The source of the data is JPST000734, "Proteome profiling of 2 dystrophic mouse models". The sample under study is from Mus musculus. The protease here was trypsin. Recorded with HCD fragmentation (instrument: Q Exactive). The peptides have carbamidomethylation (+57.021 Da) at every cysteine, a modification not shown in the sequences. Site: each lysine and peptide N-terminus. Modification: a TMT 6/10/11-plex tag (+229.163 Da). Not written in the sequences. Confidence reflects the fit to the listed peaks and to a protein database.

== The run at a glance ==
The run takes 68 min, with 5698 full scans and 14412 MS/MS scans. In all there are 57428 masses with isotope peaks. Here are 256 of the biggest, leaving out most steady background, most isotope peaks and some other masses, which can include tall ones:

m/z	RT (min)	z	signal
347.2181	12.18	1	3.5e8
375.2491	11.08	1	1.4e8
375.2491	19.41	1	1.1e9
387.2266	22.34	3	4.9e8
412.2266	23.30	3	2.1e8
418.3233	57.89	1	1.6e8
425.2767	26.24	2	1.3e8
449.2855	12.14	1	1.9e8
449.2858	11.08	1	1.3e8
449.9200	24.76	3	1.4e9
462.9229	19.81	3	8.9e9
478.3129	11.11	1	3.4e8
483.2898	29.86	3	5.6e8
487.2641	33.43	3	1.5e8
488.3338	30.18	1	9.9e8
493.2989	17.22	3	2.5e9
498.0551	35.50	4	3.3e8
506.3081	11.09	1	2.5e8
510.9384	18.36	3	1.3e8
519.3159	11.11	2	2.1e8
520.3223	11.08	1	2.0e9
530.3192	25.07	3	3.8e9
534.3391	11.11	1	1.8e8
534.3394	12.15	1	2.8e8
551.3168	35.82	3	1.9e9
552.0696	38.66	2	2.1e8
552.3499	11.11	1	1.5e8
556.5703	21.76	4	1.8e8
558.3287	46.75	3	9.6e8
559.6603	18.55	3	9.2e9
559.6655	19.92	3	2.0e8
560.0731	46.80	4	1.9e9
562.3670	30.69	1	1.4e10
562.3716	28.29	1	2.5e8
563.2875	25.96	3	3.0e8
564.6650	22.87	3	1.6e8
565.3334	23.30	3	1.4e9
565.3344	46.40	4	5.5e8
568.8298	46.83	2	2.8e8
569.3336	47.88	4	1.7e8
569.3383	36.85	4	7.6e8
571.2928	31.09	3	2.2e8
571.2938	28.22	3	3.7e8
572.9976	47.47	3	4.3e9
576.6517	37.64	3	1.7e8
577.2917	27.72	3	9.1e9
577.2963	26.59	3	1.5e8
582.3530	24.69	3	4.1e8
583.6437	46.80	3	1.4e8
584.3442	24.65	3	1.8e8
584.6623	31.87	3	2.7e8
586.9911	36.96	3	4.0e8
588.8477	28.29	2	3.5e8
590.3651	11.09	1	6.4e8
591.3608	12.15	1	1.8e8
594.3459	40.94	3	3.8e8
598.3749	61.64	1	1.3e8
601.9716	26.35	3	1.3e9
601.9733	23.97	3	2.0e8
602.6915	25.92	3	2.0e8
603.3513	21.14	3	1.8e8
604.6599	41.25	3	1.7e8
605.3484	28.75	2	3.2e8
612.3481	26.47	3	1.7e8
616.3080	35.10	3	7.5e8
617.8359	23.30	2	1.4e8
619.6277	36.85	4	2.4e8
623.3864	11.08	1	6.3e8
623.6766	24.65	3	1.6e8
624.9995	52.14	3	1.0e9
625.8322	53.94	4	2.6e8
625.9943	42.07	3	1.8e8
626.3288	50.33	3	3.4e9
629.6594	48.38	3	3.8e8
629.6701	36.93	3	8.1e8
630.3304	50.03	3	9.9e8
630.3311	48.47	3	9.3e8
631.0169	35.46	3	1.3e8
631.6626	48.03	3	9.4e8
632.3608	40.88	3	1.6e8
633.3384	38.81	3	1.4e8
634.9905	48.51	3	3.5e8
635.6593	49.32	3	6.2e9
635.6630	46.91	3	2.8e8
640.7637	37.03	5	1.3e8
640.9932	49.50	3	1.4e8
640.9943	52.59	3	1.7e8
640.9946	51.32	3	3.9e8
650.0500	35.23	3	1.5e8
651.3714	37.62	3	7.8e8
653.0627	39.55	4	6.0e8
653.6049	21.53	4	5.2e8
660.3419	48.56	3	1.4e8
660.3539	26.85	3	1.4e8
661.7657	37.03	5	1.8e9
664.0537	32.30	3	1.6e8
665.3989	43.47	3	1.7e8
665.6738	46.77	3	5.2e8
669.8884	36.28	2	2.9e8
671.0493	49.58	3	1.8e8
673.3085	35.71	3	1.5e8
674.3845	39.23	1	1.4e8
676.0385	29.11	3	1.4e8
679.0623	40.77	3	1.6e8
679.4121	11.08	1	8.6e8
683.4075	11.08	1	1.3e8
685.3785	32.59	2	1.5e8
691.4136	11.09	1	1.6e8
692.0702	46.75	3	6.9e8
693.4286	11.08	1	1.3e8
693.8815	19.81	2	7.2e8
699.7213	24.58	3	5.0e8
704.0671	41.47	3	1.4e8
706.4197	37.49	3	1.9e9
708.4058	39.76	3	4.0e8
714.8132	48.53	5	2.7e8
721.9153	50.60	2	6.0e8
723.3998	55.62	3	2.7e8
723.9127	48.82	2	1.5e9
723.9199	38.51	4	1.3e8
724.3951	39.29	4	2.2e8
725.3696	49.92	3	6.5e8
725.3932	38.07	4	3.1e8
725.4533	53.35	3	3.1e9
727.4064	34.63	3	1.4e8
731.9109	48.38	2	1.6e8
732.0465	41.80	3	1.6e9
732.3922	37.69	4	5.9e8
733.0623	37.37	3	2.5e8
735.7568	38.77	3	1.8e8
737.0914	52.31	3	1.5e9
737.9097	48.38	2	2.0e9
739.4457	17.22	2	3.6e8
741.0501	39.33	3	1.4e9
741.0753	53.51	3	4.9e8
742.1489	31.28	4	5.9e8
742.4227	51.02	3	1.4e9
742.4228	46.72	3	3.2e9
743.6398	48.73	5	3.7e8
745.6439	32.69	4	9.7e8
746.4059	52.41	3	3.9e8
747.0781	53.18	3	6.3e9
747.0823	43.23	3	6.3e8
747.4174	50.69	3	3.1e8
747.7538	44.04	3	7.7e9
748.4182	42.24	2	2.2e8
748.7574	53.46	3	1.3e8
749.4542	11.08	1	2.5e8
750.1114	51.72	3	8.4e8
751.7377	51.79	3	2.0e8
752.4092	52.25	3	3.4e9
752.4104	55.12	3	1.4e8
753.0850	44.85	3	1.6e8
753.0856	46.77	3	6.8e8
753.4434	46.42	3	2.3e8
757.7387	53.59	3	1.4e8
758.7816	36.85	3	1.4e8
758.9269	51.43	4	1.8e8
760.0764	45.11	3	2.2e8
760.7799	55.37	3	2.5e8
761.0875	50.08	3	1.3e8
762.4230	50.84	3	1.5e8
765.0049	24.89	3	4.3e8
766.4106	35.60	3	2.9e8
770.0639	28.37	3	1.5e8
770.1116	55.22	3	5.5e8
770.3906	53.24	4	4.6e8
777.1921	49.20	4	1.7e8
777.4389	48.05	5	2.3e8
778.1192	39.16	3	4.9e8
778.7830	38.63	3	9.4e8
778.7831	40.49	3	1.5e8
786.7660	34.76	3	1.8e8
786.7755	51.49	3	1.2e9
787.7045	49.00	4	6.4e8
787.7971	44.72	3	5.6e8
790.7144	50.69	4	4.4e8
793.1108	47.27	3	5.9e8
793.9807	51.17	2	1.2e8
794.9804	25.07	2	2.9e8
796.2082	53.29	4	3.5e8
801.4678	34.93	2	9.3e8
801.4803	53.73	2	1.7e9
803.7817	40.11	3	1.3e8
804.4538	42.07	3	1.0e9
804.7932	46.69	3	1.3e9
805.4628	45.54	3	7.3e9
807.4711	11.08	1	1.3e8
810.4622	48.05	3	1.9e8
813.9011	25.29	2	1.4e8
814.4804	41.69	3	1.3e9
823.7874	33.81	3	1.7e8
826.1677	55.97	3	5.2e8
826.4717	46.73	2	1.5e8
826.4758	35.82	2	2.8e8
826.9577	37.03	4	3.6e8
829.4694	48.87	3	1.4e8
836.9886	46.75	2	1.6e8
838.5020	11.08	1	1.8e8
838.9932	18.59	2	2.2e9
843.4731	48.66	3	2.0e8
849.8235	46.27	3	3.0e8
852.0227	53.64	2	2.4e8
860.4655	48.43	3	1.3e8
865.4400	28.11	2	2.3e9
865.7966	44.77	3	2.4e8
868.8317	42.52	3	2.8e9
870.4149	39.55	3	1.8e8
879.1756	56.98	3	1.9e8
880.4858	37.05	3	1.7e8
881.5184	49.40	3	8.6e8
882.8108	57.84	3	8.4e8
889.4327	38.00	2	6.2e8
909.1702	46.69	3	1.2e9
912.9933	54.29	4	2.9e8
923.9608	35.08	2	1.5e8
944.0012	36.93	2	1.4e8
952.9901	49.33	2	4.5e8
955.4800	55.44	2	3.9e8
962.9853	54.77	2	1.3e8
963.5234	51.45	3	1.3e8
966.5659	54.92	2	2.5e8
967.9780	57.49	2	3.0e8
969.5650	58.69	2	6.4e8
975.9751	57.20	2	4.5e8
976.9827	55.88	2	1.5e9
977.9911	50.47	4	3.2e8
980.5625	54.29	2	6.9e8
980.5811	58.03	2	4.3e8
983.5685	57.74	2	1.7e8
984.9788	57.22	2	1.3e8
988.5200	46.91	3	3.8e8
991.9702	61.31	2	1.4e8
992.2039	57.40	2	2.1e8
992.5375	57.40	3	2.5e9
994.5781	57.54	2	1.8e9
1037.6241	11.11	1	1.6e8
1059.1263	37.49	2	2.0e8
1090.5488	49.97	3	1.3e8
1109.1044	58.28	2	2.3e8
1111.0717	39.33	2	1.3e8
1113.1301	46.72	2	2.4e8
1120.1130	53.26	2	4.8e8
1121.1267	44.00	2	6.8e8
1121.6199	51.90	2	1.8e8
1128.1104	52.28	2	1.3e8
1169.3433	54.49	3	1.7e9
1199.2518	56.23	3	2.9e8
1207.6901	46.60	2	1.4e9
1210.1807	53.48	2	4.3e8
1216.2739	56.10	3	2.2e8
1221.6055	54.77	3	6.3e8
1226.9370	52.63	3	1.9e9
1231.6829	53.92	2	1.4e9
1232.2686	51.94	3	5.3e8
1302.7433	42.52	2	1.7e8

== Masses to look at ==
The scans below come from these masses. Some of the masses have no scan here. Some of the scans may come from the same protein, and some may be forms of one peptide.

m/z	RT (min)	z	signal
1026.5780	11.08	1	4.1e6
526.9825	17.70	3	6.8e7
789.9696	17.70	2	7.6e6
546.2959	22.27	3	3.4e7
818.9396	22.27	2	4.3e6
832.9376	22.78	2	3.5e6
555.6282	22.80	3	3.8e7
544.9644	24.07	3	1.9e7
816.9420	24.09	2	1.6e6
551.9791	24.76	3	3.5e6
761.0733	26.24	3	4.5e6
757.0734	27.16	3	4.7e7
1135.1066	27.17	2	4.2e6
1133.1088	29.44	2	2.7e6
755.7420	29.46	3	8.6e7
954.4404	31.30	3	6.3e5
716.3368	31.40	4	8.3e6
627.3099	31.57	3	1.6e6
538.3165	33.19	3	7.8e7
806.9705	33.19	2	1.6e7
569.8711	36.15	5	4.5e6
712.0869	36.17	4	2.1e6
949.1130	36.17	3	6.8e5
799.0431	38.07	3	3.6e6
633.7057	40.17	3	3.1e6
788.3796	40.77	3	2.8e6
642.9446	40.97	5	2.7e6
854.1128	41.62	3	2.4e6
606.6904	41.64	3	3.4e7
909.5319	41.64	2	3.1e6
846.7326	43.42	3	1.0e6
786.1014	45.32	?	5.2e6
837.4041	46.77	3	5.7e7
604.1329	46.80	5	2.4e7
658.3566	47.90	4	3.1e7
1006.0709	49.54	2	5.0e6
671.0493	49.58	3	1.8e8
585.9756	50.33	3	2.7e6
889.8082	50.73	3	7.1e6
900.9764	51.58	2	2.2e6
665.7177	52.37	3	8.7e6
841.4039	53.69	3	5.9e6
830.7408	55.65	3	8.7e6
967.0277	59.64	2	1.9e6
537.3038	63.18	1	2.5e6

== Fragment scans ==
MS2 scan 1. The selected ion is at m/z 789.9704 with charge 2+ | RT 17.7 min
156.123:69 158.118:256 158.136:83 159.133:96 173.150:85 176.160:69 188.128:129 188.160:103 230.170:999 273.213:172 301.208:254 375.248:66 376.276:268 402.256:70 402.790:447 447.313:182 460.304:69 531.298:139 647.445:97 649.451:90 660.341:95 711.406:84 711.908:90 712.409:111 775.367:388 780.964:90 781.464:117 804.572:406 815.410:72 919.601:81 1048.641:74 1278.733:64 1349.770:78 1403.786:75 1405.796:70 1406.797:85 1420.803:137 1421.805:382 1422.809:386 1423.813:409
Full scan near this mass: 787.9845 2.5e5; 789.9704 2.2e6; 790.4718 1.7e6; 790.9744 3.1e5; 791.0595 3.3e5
Possible sequences:
  ATEEDKAK (confidence 99%)
Source protein: Vacuolar protein sorting-associated protein 4A (Vps4a, Q8VEJ9)
Ions assigned: 230.17 tag ion, 273.21 a1, 301.21 b1, 376.28 y1, 402.26 b2, 447.31 y2, 460.30 y4^2, 531.30 b3, 660.34 b4, 775.37 b5, 780.96 p-H2O^2, 781.46 p-H2O^2 iso1, 804.57 y3, 919.60 y4, 1048.64 y5, 1278.73 y7

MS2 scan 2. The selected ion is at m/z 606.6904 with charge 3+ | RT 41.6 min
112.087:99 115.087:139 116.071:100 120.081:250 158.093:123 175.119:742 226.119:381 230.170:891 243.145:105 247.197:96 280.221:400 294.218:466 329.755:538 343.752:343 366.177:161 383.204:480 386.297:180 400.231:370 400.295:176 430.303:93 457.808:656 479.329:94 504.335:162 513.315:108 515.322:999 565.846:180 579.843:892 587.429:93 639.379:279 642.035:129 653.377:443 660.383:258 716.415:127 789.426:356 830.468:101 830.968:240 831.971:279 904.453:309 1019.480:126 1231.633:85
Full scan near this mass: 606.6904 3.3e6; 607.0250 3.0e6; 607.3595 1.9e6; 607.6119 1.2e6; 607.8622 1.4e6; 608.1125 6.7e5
Possible sequences:
  KVIDDEFLPQR (confidence 99%)
Source protein: Microtubule-associated protein (Map4, A0A0G2JFH2)
Ions assigned: 112.09 immonium R-NH3, 120.08 immonium F, 158.09 y1-NH3, 175.12 y1, 226.12 internal PQ, 230.17 tag ion, 294.22 b1^2, 343.75 b2^2, 383.20 y3-NH3, 400.23 y3, 400.30 b3^2, 457.81 b4^2, 513.32 y4, 515.32 b5^2, 579.84 b6^2, 587.43 b1, 653.38 b7^2, 660.38 y5, 789.43 y6, 904.45 y7, 1019.48 y8, 1231.63 y10

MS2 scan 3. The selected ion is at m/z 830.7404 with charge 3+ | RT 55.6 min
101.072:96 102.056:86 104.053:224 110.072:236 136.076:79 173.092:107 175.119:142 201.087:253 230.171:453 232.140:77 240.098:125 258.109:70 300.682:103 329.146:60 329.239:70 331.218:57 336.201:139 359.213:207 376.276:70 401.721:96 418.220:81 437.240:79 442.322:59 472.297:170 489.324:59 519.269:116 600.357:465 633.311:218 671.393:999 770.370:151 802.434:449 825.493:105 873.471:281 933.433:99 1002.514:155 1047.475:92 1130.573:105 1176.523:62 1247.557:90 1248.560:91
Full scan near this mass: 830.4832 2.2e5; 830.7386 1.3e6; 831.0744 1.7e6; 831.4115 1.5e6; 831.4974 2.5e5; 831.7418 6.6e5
Possible sequences:
  ELQAMAEQLAENYHNTWGR (confidence 99%)
Source protein: Ryanodine receptor 1 (Ryr1, E9PZQ0)
Ions assigned: 101.07 immonium Q, 102.06 immonium E, 104.05 immonium M, 110.07 immonium H, 136.08 immonium Y, 173.09 internal AE-CO, 175.12 y1, 201.09 internal AE, 230.17 tag ion, 232.14 y2, 240.10 internal EQ-H2O, 258.11 internal EQ, 329.15 internal AEQ, 331.22 a1, 359.21 b1, 418.22 y3, 472.30 b2, 519.27 y4, 600.36 b3, 633.31 y5, 671.39 b4, 770.37 y6, 802.43 b5, 873.47 b6, 933.43 y7, 1002.51 b7, 1047.48 y8, 1130.57 b8, 1176.52 y9, 1247.56 y10, 1248.56 y10 iso1

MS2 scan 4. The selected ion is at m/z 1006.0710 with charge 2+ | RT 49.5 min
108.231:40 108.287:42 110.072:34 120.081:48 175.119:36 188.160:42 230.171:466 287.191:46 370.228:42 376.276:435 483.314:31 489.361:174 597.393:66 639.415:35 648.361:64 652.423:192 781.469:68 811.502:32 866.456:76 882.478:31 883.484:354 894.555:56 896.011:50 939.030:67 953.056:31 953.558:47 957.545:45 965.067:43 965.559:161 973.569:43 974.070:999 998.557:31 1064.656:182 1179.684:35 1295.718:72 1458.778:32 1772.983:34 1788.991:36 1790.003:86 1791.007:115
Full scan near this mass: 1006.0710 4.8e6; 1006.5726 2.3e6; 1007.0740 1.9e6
Possible sequences:
  GM[Oxidation]LREDAVLEYLK (confidence 99%)
Source protein: Moesin (Msn, P26041)
Ions assigned: 230.17 tag ion, 287.19 b1, 370.23 b2-CH4SO, 376.28 y1, 483.31 b3-CH4SO, 489.36 y2, 639.42 b4-CH4SO, 652.42 y3, 781.47 y4, 883.48 b6-CH4SO, 894.56 y5, 974.07 p-CH4SO^2, 1064.66 y7, 1179.68 y8, 1295.72 b10-CH4SO, 1458.78 b11-CH4SO

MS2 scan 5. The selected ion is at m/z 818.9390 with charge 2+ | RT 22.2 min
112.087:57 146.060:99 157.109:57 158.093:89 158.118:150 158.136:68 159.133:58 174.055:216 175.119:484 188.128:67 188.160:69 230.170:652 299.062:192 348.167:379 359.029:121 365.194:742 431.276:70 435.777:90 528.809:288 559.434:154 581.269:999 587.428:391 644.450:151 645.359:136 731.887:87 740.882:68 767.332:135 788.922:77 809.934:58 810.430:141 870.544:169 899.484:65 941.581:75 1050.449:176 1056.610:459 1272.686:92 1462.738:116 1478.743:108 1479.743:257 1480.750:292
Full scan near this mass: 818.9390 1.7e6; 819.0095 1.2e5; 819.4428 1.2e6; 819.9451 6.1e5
Possible sequences:
  KGPEADSEW[Trp->Kynurenin]R (confidence 90%)
Source protein: Eukaryotic translation initiation factor 3 subunit A (Eif3a, P23116)
Ions assigned: 112.09 immonium R-NH3, 157.11 y1-H2O, 158.09 y1-NH3, 175.12 y1, 230.17 tag ion, 348.17 y2-NH3, 365.19 y2, 528.81 b6^2, 559.43 a1, 581.27 y4, 587.43 b1, 644.45 b2, 731.89 b9^2, 767.33 y6, 809.93 p-H2O^2, 810.43 p-NH3^2, 870.54 b4, 941.58 b5, 1050.45 y9, 1056.61 b6, 1272.69 b8

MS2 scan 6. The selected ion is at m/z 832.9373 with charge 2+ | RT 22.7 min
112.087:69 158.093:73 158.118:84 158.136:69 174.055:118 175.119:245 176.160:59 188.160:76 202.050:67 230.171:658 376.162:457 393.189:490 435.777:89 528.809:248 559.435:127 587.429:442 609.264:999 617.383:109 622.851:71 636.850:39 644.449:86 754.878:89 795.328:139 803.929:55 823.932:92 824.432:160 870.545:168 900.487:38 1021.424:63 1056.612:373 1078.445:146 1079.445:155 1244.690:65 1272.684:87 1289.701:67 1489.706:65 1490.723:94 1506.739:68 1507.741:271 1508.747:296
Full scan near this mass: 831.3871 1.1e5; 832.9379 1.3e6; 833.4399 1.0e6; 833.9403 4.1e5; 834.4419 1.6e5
Compared with scan 5, this peptide measures about 28.00 Da heavier. The peaks in common include scan 5's b1, b2, b4, b6, b6^2, b8 and y1. Shifted by that mass: scan 5's y2 to 393.19, y4 to 609.26, y6 to 795.33, y9 to 1078.45.
Possible sequences:
  KGPEADSEW[Dioxidation]R (confidence 90%)
Source protein: Eukaryotic translation initiation factor 3 subunit A (Eif3a, P23116)
Ions assigned: 112.09 immonium R-NH3, 158.09 y1-NH3, 175.12 y1, 230.17 tag ion, 376.16 y2-NH3, 393.19 y2, 528.81 b6^2, 559.44 a1, 587.43 b1, 609.26 y4, 636.85 b8^2, 644.45 b2, 795.33 y6, 823.93 p-H2O^2, 824.43 p-H2O^2 iso1, 870.55 b4, 1021.42 y8, 1056.61 b6, 1078.45 y9, 1079.45 y9 iso1, 1244.69 a8, 1272.68 b8

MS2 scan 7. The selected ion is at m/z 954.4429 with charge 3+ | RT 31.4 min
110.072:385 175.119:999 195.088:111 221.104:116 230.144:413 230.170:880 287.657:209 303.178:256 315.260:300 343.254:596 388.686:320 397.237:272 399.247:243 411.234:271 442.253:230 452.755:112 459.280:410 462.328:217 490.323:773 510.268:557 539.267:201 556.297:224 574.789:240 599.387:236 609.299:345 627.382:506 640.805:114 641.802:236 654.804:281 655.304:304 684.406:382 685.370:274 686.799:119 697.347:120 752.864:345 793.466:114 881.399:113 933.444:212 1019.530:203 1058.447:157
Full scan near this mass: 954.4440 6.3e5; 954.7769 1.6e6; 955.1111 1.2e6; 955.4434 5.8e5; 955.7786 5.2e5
Possible sequences:
  LFHGHM[Oxidation]DECLTISPSDSDDQRR (confidence 90%)
Source protein: Ryanodine receptor 1 (Ryr1, E9PZQ0)
Ions assigned: 110.07 immonium H, 175.12 y1, 195.09 internal HG, 230.14 y3^2, 230.17 tag ion, 287.66 y4^2, 315.26 a1, 343.25 b1, 388.69 y6^2, 411.23 b5^2, 442.25 y3-NH3, 459.28 y3, 462.33 a2, 490.32 b2, 556.30 y4-H2O, 599.39 a3, 627.38 b3, 684.41 b4, 686.80 b9^2, 933.44 b14-H2O^2, 1019.53 b7-CH4SO, 1058.45 y9-NH3

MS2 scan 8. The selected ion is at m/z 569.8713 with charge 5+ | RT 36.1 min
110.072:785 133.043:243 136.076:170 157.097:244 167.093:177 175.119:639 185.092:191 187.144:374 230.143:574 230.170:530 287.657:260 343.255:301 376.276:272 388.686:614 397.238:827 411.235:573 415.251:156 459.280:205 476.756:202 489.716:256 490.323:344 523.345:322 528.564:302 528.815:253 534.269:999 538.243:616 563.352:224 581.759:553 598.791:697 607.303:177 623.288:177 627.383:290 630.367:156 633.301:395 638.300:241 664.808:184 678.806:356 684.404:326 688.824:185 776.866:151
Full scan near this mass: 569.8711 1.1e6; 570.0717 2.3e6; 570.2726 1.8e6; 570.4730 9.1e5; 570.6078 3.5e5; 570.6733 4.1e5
Compared with scan 7, this peptide measures about 15.99 Da lighter. Shared peaks include scan 7's b3, b4, b5^2, y1, y3, y3^2, y4^2 and y6^2. Moved by the same mass, divided by the ion's charge: scan 7's b9^2 to 678.81.
Possible sequences:
  LFHGHMDECLTISPSDSDDQRR (confidence 99%)
Source protein: Ryanodine receptor 1 (Ryr1, E9PZQ0)
Ions assigned: 110.07 immonium H, 133.04 immonium C(cam), 157.10 internal SP-CO, 175.12 y1, 185.09 internal SP, 230.14 y3^2, 230.17 tag ion, 287.66 y4^2, 343.26 b1, 388.69 y6^2, 411.24 b5^2, 459.28 y3, 476.76 b6^2, 489.72 y8^2, 490.32 b2, 534.27 b7^2, 538.24 y9^2, 581.76 y10^2, 598.79 b8^2, 627.38 b3, 638.30 y11^2, 678.81 b9^2, 684.40 b4, 688.82 y12^2, 776.87 b11-H2O^2

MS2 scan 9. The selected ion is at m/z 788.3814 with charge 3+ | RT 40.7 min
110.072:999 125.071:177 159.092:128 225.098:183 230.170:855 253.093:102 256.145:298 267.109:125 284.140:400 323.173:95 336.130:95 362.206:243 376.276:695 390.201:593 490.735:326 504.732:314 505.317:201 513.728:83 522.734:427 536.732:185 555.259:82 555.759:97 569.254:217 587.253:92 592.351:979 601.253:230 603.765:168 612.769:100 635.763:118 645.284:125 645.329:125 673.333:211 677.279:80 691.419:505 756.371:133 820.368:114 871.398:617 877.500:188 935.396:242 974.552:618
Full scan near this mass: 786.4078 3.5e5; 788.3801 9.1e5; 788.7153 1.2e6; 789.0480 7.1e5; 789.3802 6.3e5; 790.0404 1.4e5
Possible sequences:
  CPWM[Oxidation]DHESTPWVSEK (confidence 99%)
Source protein: Microtubule-associated protein (Map4, A0A0G2JFH2)
Ions assigned: 110.07 immonium H, 159.09 immonium W, 225.10 internal DH-CO, 230.17 tag ion, 253.09 internal DH, 256.15 internal PW-CO, 267.11 internal HE, 284.14 internal PW, 362.21 a1, 376.28 y1, 390.20 b1, 505.32 y2, 536.73 b6^2, 592.35 y3, 601.25 b7^2, 635.76 b8-H2O^2, 673.33 b3, 691.42 y4, 756.37 b4-CH4SO, 820.37 b4, 871.40 b5-CH4SO, 877.50 y5, 935.40 b5, 974.55 y6

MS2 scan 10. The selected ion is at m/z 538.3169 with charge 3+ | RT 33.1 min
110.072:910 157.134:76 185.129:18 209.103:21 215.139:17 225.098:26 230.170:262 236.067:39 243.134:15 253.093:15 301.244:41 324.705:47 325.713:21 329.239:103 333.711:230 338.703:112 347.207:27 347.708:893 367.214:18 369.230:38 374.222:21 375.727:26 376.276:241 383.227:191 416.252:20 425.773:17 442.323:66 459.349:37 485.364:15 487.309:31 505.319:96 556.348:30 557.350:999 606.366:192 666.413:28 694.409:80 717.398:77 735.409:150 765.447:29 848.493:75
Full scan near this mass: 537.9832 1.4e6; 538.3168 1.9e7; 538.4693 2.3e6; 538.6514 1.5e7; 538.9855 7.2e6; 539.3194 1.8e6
Possible sequences:
  VIDHAIETEK (confidence 99%)
Source protein: Spectrin beta chain, erythrocytic (Sptb, P15508)
Ions assigned: 110.07 immonium H, 157.13 internal AI-CO, 185.13 internal AI, 209.10 internal HA, 215.14 internal IE-CO, 225.10 internal DH-CO, 230.17 tag ion, 243.13 internal IE, 253.09 internal DH, 301.24 a1, 329.24 b1, 338.70 b4-H2O^2, 347.71 b4^2, 374.22 b5-H2O^2, 376.28 y1, 383.23 b5^2, 442.32 b2, 487.31 y2-H2O, 505.32 y2, 557.35 b3, 606.37 y3, 666.41 a4, 694.41 b4, 717.40 y4-H2O, 735.41 y4, 765.45 b5, 848.49 y5

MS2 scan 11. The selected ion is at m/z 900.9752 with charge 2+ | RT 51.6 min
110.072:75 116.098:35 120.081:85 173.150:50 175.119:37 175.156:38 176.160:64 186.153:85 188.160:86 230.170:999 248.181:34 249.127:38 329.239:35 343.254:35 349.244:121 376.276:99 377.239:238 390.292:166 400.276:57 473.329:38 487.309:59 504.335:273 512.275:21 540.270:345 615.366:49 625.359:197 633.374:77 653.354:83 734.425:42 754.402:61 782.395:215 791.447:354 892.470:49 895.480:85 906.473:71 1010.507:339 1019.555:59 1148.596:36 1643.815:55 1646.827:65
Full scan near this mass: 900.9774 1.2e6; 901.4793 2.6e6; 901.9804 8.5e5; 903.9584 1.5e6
Possible sequences: no confident match

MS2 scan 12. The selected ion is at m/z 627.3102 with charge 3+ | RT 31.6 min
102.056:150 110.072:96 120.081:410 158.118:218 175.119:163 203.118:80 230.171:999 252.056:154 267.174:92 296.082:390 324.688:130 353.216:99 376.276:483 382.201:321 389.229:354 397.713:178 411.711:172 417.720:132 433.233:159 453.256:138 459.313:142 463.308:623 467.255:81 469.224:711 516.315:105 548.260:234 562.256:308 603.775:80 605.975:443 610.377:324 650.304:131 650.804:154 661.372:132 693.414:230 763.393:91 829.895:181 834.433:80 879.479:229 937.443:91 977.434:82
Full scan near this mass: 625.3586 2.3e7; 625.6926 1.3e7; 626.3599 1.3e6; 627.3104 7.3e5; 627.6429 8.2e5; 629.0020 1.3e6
Possible sequences:
  FRCEDGEM[Oxidation]FSK (confidence 99%)
Source protein: CCN family member 1 (Ccn1, P18406)
Ions assigned: 102.06 immonium E, 120.08 immonium F, 230.17 tag ion, 267.17 b2^2, 376.28 y1, 411.71 b4^2, 463.31 y2, 469.22 b5^2, 516.32 b2-NH3, 562.26 b7^2, 605.98 p-CH4SO^3, 610.38 y3, 693.41 y4-CH4SO, 879.48 y6-CH4SO, 937.44 b5, 977.43 b6-NH3

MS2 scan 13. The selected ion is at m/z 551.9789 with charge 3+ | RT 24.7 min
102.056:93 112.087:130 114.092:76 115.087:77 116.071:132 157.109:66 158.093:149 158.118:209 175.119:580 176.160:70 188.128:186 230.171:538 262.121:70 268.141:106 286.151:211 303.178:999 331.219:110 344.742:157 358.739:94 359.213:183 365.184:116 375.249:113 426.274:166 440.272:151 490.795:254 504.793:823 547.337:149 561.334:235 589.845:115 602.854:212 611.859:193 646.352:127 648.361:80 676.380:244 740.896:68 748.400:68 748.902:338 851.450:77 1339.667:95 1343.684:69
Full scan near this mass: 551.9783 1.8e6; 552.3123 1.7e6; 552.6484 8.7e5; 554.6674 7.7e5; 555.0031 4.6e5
Possible sequences:
  EKYEITEQR (confidence 99%)
Source protein: Large ribosomal subunit protein eL6 (Rpl6, P47911)
Ions assigned: 102.06 immonium E, 112.09 immonium R-NH3, 157.11 y1-H2O, 158.09 y1-NH3, 175.12 y1, 230.17 tag ion, 286.15 y2-NH3, 303.18 y2, 331.22 a1, 358.74 b2^2, 359.21 b1, 440.27 b3^2, 504.79 b4^2, 561.33 b5^2, 602.85 b6-H2O^2, 611.86 b6^2, 646.35 y5, 648.36 y8^2, 676.38 b7^2

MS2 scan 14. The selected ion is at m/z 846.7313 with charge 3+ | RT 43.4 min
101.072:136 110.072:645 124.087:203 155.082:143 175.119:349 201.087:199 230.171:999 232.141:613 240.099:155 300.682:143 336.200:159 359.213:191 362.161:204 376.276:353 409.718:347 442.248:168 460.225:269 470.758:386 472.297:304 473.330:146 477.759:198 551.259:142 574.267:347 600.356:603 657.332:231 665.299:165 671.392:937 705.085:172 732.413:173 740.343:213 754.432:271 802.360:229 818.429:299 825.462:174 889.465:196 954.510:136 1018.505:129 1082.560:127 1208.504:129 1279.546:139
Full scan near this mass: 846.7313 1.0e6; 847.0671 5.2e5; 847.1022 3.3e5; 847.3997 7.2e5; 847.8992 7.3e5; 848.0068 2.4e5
Compared with scan 3, this peptide measures about 47.97 Da heavier. Shared peaks include scan 3's b1, b2, b3, b4, y1 and y2.
Possible sequences:
  ELQAM[Oxidation]AEQLAENYHNTW[Dioxidation]GR (confidence 85%)
Source protein: Ryanodine receptor 1 (Ryr1, E9PZQ0)
Ions assigned: 101.07 immonium Q, 110.07 immonium H, 175.12 y1, 201.09 internal AE, 230.17 tag ion, 232.14 y2, 359.21 b1, 460.23 internal LQAM[Oxidation], 472.30 b2, 551.26 y4, 600.36 b3, 665.30 y5, 671.39 b4, 754.43 b5-CH4SO, 802.36 y6, 818.43 b5, 825.46 b6-CH4SO, 889.47 b6, 954.51 b7-CH4SO, 1018.51 b7, 1208.50 y9, 1279.55 y10

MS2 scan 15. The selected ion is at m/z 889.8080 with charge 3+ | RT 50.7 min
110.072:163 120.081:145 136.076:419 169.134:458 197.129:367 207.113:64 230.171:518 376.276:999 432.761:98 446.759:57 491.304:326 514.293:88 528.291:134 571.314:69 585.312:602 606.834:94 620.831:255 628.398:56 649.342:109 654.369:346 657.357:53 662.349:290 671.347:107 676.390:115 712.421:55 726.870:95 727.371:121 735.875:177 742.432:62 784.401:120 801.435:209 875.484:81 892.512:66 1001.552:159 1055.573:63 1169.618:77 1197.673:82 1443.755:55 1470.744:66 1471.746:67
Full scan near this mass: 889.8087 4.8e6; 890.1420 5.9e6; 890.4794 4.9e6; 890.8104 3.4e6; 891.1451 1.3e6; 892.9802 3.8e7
Possible sequences:
  RLETYYNATEPVISFYDK (confidence 99%)
Source protein: Adenylate kinase isoenzyme 1 (Ak1, Q9R0Y5)
Ions assigned: 120.08 immonium F, 136.08 immonium Y, 169.13 internal PV-CO, 197.13 internal PV, 230.17 tag ion, 376.28 y1, 446.76 b5^2, 491.30 y2, 528.29 b6^2, 585.31 b7^2, 620.83 b8^2, 628.40 b3, 654.37 y3, 662.35 b9-H2O^2, 712.42 b4-NH3, 726.87 b10-H2O^2, 727.37 b10-H2O^2 iso1, 735.88 b10^2, 784.40 b11^2, 801.44 y4, 875.48 b5-NH3, 892.51 b5, 1001.55 y6, 1055.57 b6, 1169.62 b7, 1197.67 y8, 1470.74 b10, 1471.75 b10 iso1

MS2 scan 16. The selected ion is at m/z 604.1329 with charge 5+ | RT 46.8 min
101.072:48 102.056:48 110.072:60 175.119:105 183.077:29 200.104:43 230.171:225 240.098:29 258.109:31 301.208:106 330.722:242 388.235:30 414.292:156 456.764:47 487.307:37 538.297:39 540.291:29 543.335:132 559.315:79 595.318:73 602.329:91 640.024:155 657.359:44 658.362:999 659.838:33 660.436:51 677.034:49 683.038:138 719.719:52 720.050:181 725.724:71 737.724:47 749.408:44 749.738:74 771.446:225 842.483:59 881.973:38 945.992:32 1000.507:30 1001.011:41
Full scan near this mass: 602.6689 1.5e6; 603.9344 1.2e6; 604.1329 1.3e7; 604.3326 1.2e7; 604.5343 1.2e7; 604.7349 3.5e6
Possible sequences:
  ALEDLAQELEKENYHDQKR (confidence 99%)
Source protein: Spectrin beta chain, erythrocytic (Sptb, P15508)
Ions assigned: 101.07 immonium Q, 102.06 immonium E, 110.07 immonium H, 175.12 y1, 200.10 internal AQ, 230.17 tag ion, 240.10 internal QE-H2O, 258.11 internal QE, 301.21 b1, 330.72 y3^2, 388.24 y4^2, 414.29 b2, 456.76 y5^2, 487.31 internal EK, 538.30 y6^2, 543.34 b3, 559.32 y9^3, 595.32 y7^2, 602.33 y10^3, 640.02 y11^3, 658.36 b4, 659.84 y8^2, 660.44 y3, 683.04 y12^3, 725.72 y13^3, 749.41 y14^3, 749.74 y14^3 iso1, 771.45 b5, 842.48 b6

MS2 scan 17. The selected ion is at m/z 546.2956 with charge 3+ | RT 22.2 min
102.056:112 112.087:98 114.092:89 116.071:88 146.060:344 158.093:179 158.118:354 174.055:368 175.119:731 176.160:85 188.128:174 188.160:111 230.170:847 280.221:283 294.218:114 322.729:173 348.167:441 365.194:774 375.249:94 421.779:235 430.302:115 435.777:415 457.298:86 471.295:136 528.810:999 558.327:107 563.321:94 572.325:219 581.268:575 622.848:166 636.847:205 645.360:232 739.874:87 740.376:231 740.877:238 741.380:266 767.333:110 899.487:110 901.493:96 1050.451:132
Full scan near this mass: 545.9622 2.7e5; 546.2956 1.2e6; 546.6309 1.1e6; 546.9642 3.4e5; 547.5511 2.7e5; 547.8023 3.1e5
Same neutral mass as scan 5, at another charge and at about the same time. Recurring here: scan 5's b6^2, y1, y2, y4, y6 and y9.
Possible sequences:
  KGPEADSEW[Trp->Kynurenin]R (confidence 90%)
Source protein: Eukaryotic translation initiation factor 3 subunit A (Eif3a, P23116)
Ions assigned: 102.06 immonium E, 112.09 immonium R-NH3, 158.09 y1-NH3, 175.12 y1, 230.17 tag ion, 294.22 b1^2, 322.73 b2^2, 348.17 y2-NH3, 365.19 y2, 435.78 b4^2, 471.30 b5^2, 528.81 b6^2, 563.32 b7-H2O^2, 572.33 b7^2, 581.27 y4, 636.85 b8^2, 767.33 y6, 1050.45 y9

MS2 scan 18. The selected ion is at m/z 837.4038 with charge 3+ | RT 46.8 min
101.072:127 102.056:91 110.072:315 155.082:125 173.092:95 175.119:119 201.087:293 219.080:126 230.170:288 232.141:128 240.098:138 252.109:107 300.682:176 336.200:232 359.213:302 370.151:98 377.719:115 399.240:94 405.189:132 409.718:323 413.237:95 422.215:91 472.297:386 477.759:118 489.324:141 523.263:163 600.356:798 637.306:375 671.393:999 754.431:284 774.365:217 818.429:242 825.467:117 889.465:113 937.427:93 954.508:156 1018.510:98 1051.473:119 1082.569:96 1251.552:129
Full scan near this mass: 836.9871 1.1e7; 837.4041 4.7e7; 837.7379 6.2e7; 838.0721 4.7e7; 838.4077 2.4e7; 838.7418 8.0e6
Compared with scan 3, the neutral mass is about 19.99 Da heavier. Recurring here: scan 3's b1, b2, b3, b4, y1 and y2.
Possible sequences:
  ELQAM[Oxidation]AEQLAENYHNTW[Trp->Kynurenin]GR (confidence 90%)
Source protein: Ryanodine receptor 1 (Ryr1, E9PZQ0)
Ions assigned: 101.07 immonium Q, 102.06 immonium E, 110.07 immonium H, 173.09 internal AE-CO, 175.12 y1, 201.09 internal AE, 219.08 internal AM[Oxidation], 230.17 tag ion, 232.14 y2, 252.11 internal HN, 359.21 b1, 405.19 y3-NH3, 422.22 y3, 472.30 b2, 523.26 y4, 600.36 b3, 637.31 y5, 671.39 b4, 754.43 b5-CH4SO, 774.37 y6, 818.43 b5, 825.47 b6-CH4SO, 889.47 b6, 937.43 y7, 954.51 b7-CH4SO, 1018.51 b7, 1051.47 y8, 1082.57 b8-CH4SO, 1251.55 y10

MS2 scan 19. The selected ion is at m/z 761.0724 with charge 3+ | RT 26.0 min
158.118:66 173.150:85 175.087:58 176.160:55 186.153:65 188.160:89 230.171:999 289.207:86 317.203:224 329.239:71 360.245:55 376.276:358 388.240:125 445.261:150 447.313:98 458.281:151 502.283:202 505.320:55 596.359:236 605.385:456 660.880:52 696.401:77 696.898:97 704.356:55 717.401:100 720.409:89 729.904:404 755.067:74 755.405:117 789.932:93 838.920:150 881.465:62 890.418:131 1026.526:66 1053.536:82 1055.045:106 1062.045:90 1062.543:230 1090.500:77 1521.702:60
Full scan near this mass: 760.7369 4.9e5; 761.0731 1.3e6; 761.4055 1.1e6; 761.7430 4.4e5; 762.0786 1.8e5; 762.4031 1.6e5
Possible sequences:
  SAGGW[Oxidation]GEAEGGKDGTAK (confidence 90%)
Source protein: Ryanodine receptor 1 (Ryr1, E9PZQ0)
Ions assigned: 230.17 tag ion, 289.21 a1, 317.20 b1, 360.25 a2, 376.28 y1, 388.24 b2, 445.26 b3, 447.31 y2, 502.28 b4, 596.36 y8^2, 605.39 y4, 660.88 y9^2, 696.40 y10^2, 696.90 y10^2 iso1, 704.36 b5, 720.41 y5, 755.07 p-H2O^3, 755.41 p-NH3^3, 838.92 b13^2, 881.47 y13-H2O^2, 890.42 b7, 1090.50 b9

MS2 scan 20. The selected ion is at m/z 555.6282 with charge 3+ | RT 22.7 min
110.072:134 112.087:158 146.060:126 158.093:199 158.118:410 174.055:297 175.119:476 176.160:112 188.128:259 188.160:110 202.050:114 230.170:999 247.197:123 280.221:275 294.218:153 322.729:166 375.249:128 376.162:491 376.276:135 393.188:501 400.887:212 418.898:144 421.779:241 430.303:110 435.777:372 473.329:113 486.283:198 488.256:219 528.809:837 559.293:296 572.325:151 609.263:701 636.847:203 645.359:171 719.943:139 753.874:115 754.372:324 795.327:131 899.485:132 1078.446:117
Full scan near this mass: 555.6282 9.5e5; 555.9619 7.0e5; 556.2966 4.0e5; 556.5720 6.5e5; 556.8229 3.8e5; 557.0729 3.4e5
Same neutral mass as scan 6, in a different charge state and at about the same time. Shared peaks include scan 6's b6^2, b8^2, y1, y2, y4, y6 and y9.
Possible sequences:
  KGPEADSEW[Dioxidation]R (confidence 90%)
Source protein: Eukaryotic translation initiation factor 3 subunit A (Eif3a, P23116)
Ions assigned: 112.09 immonium R-NH3, 158.09 y1-NH3, 175.12 y1, 230.17 tag ion, 294.22 b1^2, 322.73 b2^2, 376.16 y2-NH3, 393.19 y2, 435.78 b4^2, 528.81 b6^2, 572.33 b7^2, 609.26 y4, 636.85 b8^2, 795.33 y6, 1078.45 y9

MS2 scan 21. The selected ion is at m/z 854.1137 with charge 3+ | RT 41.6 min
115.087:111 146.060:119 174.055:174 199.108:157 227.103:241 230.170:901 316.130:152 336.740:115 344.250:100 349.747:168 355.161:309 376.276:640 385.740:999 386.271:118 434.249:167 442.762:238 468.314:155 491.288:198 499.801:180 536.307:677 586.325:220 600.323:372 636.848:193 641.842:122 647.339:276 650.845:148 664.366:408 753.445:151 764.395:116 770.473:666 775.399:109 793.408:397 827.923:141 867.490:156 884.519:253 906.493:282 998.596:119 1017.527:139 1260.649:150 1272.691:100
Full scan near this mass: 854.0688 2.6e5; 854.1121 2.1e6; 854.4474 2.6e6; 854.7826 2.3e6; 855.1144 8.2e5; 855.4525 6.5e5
Possible sequences:
  RVIGDNPW[Dioxidation]TPEQLEQCK (confidence 90%)
Source protein: Proteasome adapter and scaffold protein ECM29 (Ecpas, Q6PDI5)
Ions assigned: 199.11 internal TP, 227.10 internal PE, 230.17 tag ion, 316.13 internal PW[Dioxidation], 355.16 internal PEQ, 376.28 y1, 385.74 b5^2, 386.27 b1, 434.25 b6-NH3^2, 442.76 b6^2, 468.31 b2-NH3, 491.29 b7^2, 536.31 y2, 600.32 b8^2, 641.84 b9-H2O^2, 647.34 y3-NH3, 650.85 b9^2, 664.37 y3, 753.45 b5-NH3, 770.47 b5, 775.40 y4-H2O, 793.41 y4, 827.92 b12^2, 867.49 b6-NH3, 884.52 b6, 906.49 y5, 1017.53 y6-NH3, 1260.65 y8

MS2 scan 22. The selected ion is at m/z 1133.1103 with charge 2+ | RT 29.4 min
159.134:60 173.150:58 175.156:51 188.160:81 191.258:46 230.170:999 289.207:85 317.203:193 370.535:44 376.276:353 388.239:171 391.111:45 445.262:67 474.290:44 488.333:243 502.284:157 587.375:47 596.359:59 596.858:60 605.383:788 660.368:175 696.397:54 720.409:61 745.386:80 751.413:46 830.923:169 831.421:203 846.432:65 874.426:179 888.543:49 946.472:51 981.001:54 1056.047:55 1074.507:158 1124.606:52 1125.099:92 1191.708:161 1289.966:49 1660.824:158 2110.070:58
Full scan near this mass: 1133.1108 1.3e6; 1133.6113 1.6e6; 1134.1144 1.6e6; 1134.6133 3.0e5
Against scan 19, the neutral mass is about 15.99 Da lighter. Recurring here: scan 19's b2, b3, b4, y1, y4, y5, y8^2 and y10^2. Shifted by that mass, divided by the ion's charge: scan 19's b7 to 874.43, b9 to 1074.51, b13^2 to 830.92.
Possible sequences:
  SAGGWGEAEGGKDGTAK (confidence 99%)
Source protein: Ryanodine receptor 1 (Ryr1, E9PZQ0)
Ions assigned: 230.17 tag ion, 289.21 a1, 317.20 b1, 376.28 y1, 388.24 b2, 445.26 b3, 474.29 a4, 502.28 b4, 587.38 y4-H2O, 596.36 y8^2, 596.86 y8^2 iso1, 605.38 y4, 696.40 y10^2, 720.41 y5, 745.39 b6, 830.92 b13^2, 831.42 b13^2 iso1, 846.43 a7, 874.43 b7, 1074.51 b9, 1191.71 y8, 1660.82 b13

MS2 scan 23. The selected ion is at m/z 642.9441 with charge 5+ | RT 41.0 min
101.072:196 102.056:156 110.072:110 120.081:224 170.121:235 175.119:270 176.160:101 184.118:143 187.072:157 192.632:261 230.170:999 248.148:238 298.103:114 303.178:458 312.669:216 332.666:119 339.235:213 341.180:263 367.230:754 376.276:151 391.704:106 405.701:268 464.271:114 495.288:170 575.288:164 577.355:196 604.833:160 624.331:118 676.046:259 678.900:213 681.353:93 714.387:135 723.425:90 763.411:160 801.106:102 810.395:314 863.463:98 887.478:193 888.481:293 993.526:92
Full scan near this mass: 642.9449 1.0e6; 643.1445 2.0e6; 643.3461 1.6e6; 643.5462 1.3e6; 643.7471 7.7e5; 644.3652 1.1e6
Possible sequences:
  HQEGEIFDTEKE[Methyl]KYEITEQR (confidence 20%)
  HQEGEIFDTE[Methyl]KEKYEITEQR (confidence 20%)
  HQEGEIFDTEKEKYE[Methyl]ITEQR (confidence 20%)
  HQEGEIFDTEKEKYEITE[Methyl]QR (confidence 20%)
The doubt is over which residue is modified.
Source protein: Large ribosomal subunit protein eL6 (Rpl6, P47911), if the peptide is right
Ions assigned (top candidate): 101.07 immonium Q, 102.06 immonium E, 110.07 immonium H, 120.08 immonium F, 175.12 y1, 184.12 b1^2, 187.07 internal EG, 230.17 tag ion, 248.15 b2^2, 303.18 y2, 312.67 b3^2, 332.67 b4-NH3^2, 339.24 a1, 341.18 b4^2, 367.23 b1, 405.70 b5^2, 495.29 b2, 624.33 b3, 676.05 y12^3, 681.35 b4, 714.39 y13^3, 763.41 y14^3, 801.11 y15^3, 810.40 b5

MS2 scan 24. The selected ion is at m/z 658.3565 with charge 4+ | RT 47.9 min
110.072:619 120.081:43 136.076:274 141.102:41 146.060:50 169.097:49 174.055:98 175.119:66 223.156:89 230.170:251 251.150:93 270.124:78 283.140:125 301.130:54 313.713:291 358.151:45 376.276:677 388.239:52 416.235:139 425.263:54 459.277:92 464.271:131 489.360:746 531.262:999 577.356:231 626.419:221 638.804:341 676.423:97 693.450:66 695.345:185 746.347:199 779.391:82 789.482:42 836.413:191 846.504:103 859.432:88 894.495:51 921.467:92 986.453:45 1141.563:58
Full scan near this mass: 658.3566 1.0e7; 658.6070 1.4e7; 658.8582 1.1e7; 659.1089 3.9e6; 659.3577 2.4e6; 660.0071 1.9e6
Possible sequences:
  GEDPFRTEDLPANLGYHLK (confidence 99%)
Source protein: AMP deaminase 1 (Ampd1, Q3V1D3)
Ions assigned: 110.07 immonium H, 120.08 immonium F, 136.08 immonium Y, 141.10 internal PA-CO, 169.10 internal PA, 223.16 internal HL-CO, 230.17 tag ion, 251.15 internal HL, 283.14 internal PAN, 301.13 internal YH, 313.71 y3^2, 358.15 internal GYH, 376.28 y1, 388.24 a2, 416.24 b2, 489.36 y2, 531.26 b3, 626.42 y3, 638.80 b9^2, 695.35 b10^2, 746.35 internal PFRTED, 779.39 b12^2, 789.48 y4, 836.41 b13^2, 846.50 y5, 921.47 b15^2

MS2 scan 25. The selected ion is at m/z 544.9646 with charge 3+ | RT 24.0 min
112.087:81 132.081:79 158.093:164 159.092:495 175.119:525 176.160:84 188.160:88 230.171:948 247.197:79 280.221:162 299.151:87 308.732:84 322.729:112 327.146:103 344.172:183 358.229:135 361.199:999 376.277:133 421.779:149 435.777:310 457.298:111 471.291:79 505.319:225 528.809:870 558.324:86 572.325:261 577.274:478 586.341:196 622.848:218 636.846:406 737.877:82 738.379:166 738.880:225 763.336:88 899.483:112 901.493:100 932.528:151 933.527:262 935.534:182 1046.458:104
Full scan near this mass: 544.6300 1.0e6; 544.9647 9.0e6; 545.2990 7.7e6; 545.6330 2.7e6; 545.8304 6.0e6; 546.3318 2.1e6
Relative to scan 5, this peptide measures about 3.99 Da lighter. Recurring here: scan 5's b6^2 and y1. Shifted by that mass: scan 5's y2 to 361.20, y4 to 577.27, y6 to 763.34, y9 to 1046.46.
Possible sequences:
  KGPEADSEWR (confidence 99%)
Source protein: Eukaryotic translation initiation factor 3 subunit A (Eif3a, P23116)
Ions assigned: 112.09 immonium R-NH3, 158.09 y1-NH3, 159.09 immonium W, 175.12 y1, 230.17 tag ion, 322.73 b2^2, 344.17 y2-NH3, 361.20 y2, 435.78 b4^2, 471.29 b5^2, 528.81 b6^2, 572.33 b7^2, 577.27 y4, 636.85 b8^2, 763.34 y6, 1046.46 y9

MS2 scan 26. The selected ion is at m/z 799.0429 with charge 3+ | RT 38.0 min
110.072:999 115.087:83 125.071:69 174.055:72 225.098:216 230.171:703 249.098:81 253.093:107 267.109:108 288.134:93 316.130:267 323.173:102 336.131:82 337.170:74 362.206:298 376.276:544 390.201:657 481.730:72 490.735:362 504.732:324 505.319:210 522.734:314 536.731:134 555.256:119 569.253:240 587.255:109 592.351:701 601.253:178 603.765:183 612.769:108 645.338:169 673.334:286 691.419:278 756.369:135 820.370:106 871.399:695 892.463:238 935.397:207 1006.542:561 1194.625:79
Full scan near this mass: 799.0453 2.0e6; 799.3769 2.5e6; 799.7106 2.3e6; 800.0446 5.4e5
Relative to scan 9, this peptide measures about 31.98 Da heavier. Shared peaks include that scan's b4, b5, b6^2, b7^2, y1, y2, y3 and y4. Moved by the same mass: that scan's y6 to 1006.54.
Possible sequences:
  CPWM[Oxidation]DHESTPW[Dioxidation]VSEK (confidence 90%)
Source protein: Microtubule-associated protein (Map4, A0A0G2JFH2)
Ions assigned: 110.07 immonium H, 225.10 internal DH-CO, 230.17 tag ion, 249.10 internal HE-H2O, 253.09 internal DH, 267.11 internal HE, 288.13 internal PW[Dioxidation]-CO, 316.13 internal PW[Dioxidation], 362.21 a1, 376.28 y1, 390.20 b1, 505.32 y2, 536.73 b6^2, 592.35 y3, 601.25 b7^2, 645.34 a3, 673.33 b3, 691.42 y4, 756.37 b4-CH4SO, 820.37 b4, 871.40 b5-CH4SO, 892.46 y5-NH3, 935.40 b5, 1006.54 y6, 1194.63 y8

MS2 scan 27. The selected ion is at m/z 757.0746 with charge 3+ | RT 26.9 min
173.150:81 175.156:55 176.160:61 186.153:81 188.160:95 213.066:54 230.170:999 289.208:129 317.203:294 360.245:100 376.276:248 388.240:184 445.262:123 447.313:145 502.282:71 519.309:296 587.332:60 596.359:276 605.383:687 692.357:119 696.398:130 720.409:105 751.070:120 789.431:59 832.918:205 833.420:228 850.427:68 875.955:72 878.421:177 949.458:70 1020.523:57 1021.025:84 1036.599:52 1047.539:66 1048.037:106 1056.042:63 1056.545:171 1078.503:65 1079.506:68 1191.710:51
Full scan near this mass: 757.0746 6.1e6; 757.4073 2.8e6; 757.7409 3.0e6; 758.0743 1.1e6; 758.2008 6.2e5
Against scan 22, the neutral mass is about 4.00 Da heavier. The peaks in common include that scan's b3, b4, y1, y4, y5, y8, y8^2 and y10^2. Shifted by that mass, divided by the ion's charge: scan 22's b7 to 878.42, b9 to 1078.50, b13^2 to 832.92.
Possible sequences:
  SAGGW[Trp->Kynurenin]GEAEGGKDGTAK (confidence 90%)
Source protein: Ryanodine receptor 1 (Ryr1, E9PZQ0)
Ions assigned: 230.17 tag ion, 289.21 a1, 317.20 b1, 360.25 a2, 376.28 y1, 388.24 b2, 445.26 b3, 447.31 y2, 502.28 b4, 587.33 internal GGKD, 596.36 y8^2, 605.38 y4, 692.36 b5, 696.40 y10^2, 720.41 y5, 751.07 p-H2O^3, 789.43 y12^2, 832.92 b13^2, 833.42 b13^2 iso1, 850.43 a7, 875.96 y13-NH3^2, 878.42 b7, 949.46 b8, 1078.50 b9, 1079.51 b9 iso1, 1191.71 y8

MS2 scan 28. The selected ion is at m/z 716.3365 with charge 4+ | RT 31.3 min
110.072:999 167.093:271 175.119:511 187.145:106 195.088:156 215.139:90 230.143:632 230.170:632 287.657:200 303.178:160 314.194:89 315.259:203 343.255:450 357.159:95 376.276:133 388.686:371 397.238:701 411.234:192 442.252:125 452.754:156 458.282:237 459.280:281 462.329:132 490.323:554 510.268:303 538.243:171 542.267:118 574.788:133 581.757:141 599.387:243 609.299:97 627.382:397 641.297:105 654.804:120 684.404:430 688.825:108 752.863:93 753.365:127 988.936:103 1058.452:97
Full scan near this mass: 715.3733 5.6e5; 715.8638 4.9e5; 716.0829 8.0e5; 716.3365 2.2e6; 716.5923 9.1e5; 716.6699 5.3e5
Possible sequences:
  LFHGHM[Oxidation]DECLTISPSDSDDQRR at M+1 (confidence 98%)
Source protein: Ryanodine receptor 1 (Ryr1, E9PZQ0)
Ions assigned: 110.07 immonium H, 167.09 internal HG-CO, 175.12 y1, 187.15 internal LT-CO, 195.09 internal HG, 215.14 internal LT, 230.14 y3^2, 230.17 tag ion, 287.66 y4^2, 314.19 b3^2, 315.26 a1, 343.26 b1, 388.69 y6^2, 411.23 b5^2, 442.25 y3-NH3, 459.28 y3, 462.33 a2, 490.32 b2, 538.24 y9^2, 542.27 b7^2, 581.76 y10^2, 599.39 a3, 627.38 b3, 684.40 b4, 688.83 y12^2, 1058.45 y9-NH3

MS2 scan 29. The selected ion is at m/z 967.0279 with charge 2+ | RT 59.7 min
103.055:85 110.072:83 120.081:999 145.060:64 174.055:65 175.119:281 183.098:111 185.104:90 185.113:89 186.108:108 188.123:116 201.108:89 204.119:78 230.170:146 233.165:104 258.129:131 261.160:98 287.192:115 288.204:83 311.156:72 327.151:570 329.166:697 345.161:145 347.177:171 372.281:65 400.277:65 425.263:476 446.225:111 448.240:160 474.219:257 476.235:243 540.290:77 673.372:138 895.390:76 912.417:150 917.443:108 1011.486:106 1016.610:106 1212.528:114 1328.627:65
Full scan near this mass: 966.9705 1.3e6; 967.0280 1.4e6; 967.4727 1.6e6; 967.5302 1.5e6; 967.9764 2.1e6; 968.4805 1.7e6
Possible sequences:
  GLGTDEDSILNLLTSR (confidence 90%)
Source protein: Annexin A5 (Anxa5, P48036)
Ions assigned: 175.12 y1, 230.17 tag ion, 287.19 b1, 372.28 a2, 400.28 b2, 673.37 b5, 917.44 b7, 1016.61 y9

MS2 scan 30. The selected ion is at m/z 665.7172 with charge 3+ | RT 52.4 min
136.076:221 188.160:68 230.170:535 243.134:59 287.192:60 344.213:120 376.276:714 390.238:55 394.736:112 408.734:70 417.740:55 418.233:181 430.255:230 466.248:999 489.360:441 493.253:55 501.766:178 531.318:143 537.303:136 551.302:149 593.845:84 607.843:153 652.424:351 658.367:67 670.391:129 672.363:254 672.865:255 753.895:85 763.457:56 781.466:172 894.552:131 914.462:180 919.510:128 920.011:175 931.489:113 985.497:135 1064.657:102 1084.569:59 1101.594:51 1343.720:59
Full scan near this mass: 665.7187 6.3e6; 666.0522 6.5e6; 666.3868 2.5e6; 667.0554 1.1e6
Relative to scan 4, this peptide measures about 16.00 Da lighter. The peaks in common include scan 4's b1, y1, y2, y3, y4, y5 and y7.
Possible sequences:
  GMLREDAVLEYLK (confidence 99%)
Source protein: Moesin (Msn, P26041)
Ions assigned: 136.08 immonium Y, 230.17 tag ion, 243.13 internal LE, 287.19 b1, 344.21 b4^2, 376.28 y1, 390.24 a2, 408.73 b5^2, 418.23 b2, 466.25 b6^2, 489.36 y2, 493.25 b7-NH3^2, 501.77 b7^2, 531.32 b3, 551.30 b8^2, 607.84 b9^2, 652.42 y3, 670.39 b4-NH3, 672.36 b10^2, 672.87 b10^2 iso1, 753.90 b11^2, 763.46 y4-H2O, 781.47 y4, 894.55 y5, 914.46 b6-NH3, 931.49 b6, 985.50 b7-NH3, 1064.66 y7, 1084.57 b8-NH3, 1101.59 b8, 1343.72 b10

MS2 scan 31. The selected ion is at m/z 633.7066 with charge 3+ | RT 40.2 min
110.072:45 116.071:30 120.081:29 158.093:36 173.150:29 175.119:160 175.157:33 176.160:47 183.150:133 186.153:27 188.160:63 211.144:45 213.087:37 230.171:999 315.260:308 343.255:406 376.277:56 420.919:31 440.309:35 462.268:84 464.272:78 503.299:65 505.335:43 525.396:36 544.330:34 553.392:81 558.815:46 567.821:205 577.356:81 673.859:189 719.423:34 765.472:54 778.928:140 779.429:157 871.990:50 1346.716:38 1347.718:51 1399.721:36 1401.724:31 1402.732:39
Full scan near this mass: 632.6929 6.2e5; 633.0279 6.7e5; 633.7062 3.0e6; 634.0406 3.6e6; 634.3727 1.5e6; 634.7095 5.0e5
Possible sequences:
  LPLPDEGKEVSTR (confidence 99%)
Source protein: Tyrosine-protein phosphatase non-receptor type 21 (Ptpn21, Q62136)
Ions assigned: 158.09 y1-NH3, 175.12 y1, 183.15 internal PL-CO, 211.14 internal PL, 213.09 internal PD, 230.17 tag ion, 315.26 a1, 343.26 b1, 440.31 b2, 462.27 y4, 503.30 y7^2, 525.40 a3, 544.33 internal EGK, 553.39 b3, 558.82 y8-H2O^2, 567.82 y8^2, 673.86 y10^2, 719.42 b9^2, 765.47 b5, 778.93 y12^2, 779.43 y12^2 iso1, 1346.72 y10, 1347.72 y10 iso1

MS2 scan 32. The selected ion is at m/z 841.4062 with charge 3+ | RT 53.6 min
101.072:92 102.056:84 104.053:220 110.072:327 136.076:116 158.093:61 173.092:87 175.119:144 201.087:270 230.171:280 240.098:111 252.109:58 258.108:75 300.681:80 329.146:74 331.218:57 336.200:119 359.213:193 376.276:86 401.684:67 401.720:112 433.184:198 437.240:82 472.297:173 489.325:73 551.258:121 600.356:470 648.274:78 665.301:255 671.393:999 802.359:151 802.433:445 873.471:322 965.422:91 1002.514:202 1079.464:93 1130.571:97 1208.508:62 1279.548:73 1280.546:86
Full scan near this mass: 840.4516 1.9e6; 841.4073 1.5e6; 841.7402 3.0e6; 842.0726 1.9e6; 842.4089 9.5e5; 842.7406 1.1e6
Against scan 14, the neutral mass is about 15.98 Da lighter. Recurring here: scan 14's b3, b4, y1, y4, y5, y6, y9 and y10. Moved by the same mass: scan 14's b6 to 873.47, b7 to 1002.51.
Possible sequences:
  ELQAMAEQLAENYHNTW[Dioxidation]GR (confidence 85%)
Source protein: Ryanodine receptor 1 (Ryr1, E9PZQ0)
Ions assigned: 101.07 immonium Q, 102.06 immonium E, 104.05 immonium M, 110.07 immonium H, 136.08 immonium Y, 158.09 y1-NH3, 173.09 internal AE-CO, 175.12 y1, 201.09 internal AE, 230.17 tag ion, 240.10 internal EQ-H2O, 252.11 internal HN, 258.11 internal EQ, 329.15 internal AEQ, 331.22 a1, 359.21 b1, 401.68 y6^2, 433.18 y3-NH3, 472.30 b2, 551.26 y4, 600.36 b3, 648.27 y5-NH3, 665.30 y5, 671.39 b4, 802.36 y6, 802.43 b5, 873.47 b6, 965.42 y7, 1002.51 b7, 1079.46 y8, 1130.57 b8, 1208.51 y9, 1279.55 y10, 1280.55 y10 iso1

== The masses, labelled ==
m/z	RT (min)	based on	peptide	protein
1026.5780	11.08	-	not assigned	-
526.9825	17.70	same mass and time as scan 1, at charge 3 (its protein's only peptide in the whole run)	ATEEDKAK	Vps4a (rests on one peptide)
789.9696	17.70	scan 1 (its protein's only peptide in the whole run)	ATEEDKAK	Vps4a (rests on one peptide)
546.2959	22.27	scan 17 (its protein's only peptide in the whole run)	KGPEADSEW[Trp->Kynurenin]R	Eif3a (rests on one peptide)
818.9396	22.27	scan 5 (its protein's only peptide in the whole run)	KGPEADSEW[Trp->Kynurenin]R	Eif3a (rests on one peptide)
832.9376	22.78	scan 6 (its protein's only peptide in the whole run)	KGPEADSEW[Dioxidation]R	Eif3a (rests on one peptide)
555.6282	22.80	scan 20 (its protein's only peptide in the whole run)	KGPEADSEW[Dioxidation]R	Eif3a (rests on one peptide)
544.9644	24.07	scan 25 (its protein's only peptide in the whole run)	KGPEADSEWR	Eif3a (rests on one peptide)
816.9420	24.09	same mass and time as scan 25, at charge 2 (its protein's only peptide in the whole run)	KGPEADSEWR	Eif3a (rests on one peptide)
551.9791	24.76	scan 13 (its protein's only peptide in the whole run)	EKYEITEQR	Rpl6 (rests on one peptide)
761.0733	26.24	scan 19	SAGGW[Oxidation]GEAEGGKDGTAK	Ryr1
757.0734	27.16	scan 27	SAGGW[Trp->Kynurenin]GEAEGGKDGTAK	Ryr1
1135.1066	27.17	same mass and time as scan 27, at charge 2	SAGGW[Trp->Kynurenin]GEAEGGKDGTAK	Ryr1
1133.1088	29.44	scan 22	SAGGWGEAEGGKDGTAK	Ryr1
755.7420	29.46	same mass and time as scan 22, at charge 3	SAGGWGEAEGGKDGTAK	Ryr1
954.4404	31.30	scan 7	LFHGHM[Oxidation]DECLTISPSDSDDQRR	Ryr1
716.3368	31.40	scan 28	LFHGHM[Oxidation]DECLTISPSDSDDQRR at M+1	Ryr1
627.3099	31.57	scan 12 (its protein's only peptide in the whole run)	FRCEDGEM[Oxidation]FSK	Ccn1 (rests on one peptide)
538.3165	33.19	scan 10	VIDHAIETEK	Sptb
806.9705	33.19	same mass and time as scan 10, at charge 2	VIDHAIETEK	Sptb
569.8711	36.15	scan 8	LFHGHMDECLTISPSDSDDQRR	Ryr1
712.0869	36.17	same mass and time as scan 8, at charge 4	LFHGHMDECLTISPSDSDDQRR	Ryr1
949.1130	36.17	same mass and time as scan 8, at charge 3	LFHGHMDECLTISPSDSDDQRR	Ryr1
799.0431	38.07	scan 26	CPWM[Oxidation]DHESTPW[Dioxidation]VSEK	Map4
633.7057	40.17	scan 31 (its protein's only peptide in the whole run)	LPLPDEGKEVSTR	Ptpn21 (rests on one peptide)
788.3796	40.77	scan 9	CPWM[Oxidation]DHESTPWVSEK	Map4
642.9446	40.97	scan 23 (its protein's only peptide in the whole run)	HQEGEIFDTEKE[Methyl]KYEITEQR (only a guess)	Rpl6, if the peptide is right (rests on one peptide)
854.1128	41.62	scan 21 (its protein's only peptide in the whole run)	RVIGDNPW[Dioxidation]TPEQLEQCK	Ecpas (rests on one peptide)
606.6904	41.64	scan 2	KVIDDEFLPQR	Map4
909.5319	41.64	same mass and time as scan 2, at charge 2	KVIDDEFLPQR	Map4
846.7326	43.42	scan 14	ELQAM[Oxidation]AEQLAENYHNTW[Dioxidation]GR	Ryr1
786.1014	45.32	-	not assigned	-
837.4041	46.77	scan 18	ELQAM[Oxidation]AEQLAENYHNTW[Trp->Kynurenin]GR	Ryr1
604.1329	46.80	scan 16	ALEDLAQELEKENYHDQKR	Sptb
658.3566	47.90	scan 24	GEDPFRTEDLPANLGYHLK	Ampd1
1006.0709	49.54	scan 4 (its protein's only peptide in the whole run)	GM[Oxidation]LREDAVLEYLK	Msn (rests on one peptide)
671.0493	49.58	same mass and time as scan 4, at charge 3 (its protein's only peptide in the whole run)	GM[Oxidation]LREDAVLEYLK	Msn (rests on one peptide)
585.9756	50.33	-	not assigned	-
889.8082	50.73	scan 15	RLETYYNATEPVISFYDK	Ak1
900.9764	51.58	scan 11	not assigned	-
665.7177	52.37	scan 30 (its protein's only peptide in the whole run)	GMLREDAVLEYLK	Msn (rests on one peptide)
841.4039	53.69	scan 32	ELQAMAEQLAENYHNTW[Dioxidation]GR	Ryr1
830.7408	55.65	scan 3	ELQAMAEQLAENYHNTWGR	Ryr1
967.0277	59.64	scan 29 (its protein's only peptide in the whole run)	GLGTDEDSILNLLTSR	Anxa5 (rests on one peptide)
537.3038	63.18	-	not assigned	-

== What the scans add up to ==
- Scans 2, 9 and 26: 2 peptides of Microtubule-associated protein (Map4, A0A0G2JFH2). These scans cover residues 107-117 and 524-538 of its 1441 residues.
- Scans 3, 7, 8, 14, 18, 19, 22, 27, 28 and 32: 3 peptides of Ryanodine receptor 1 (Ryr1, E9PZQ0). These scans cover residues 223-244, 1339-1355 and 2871-2889 of its 5035 residues.
- Scans 10 and 16: 2 peptides of Spectrin beta chain, erythrocytic (Sptb, P15508). These scans cover residues 293-302 and 472-490 of its 2128 residues.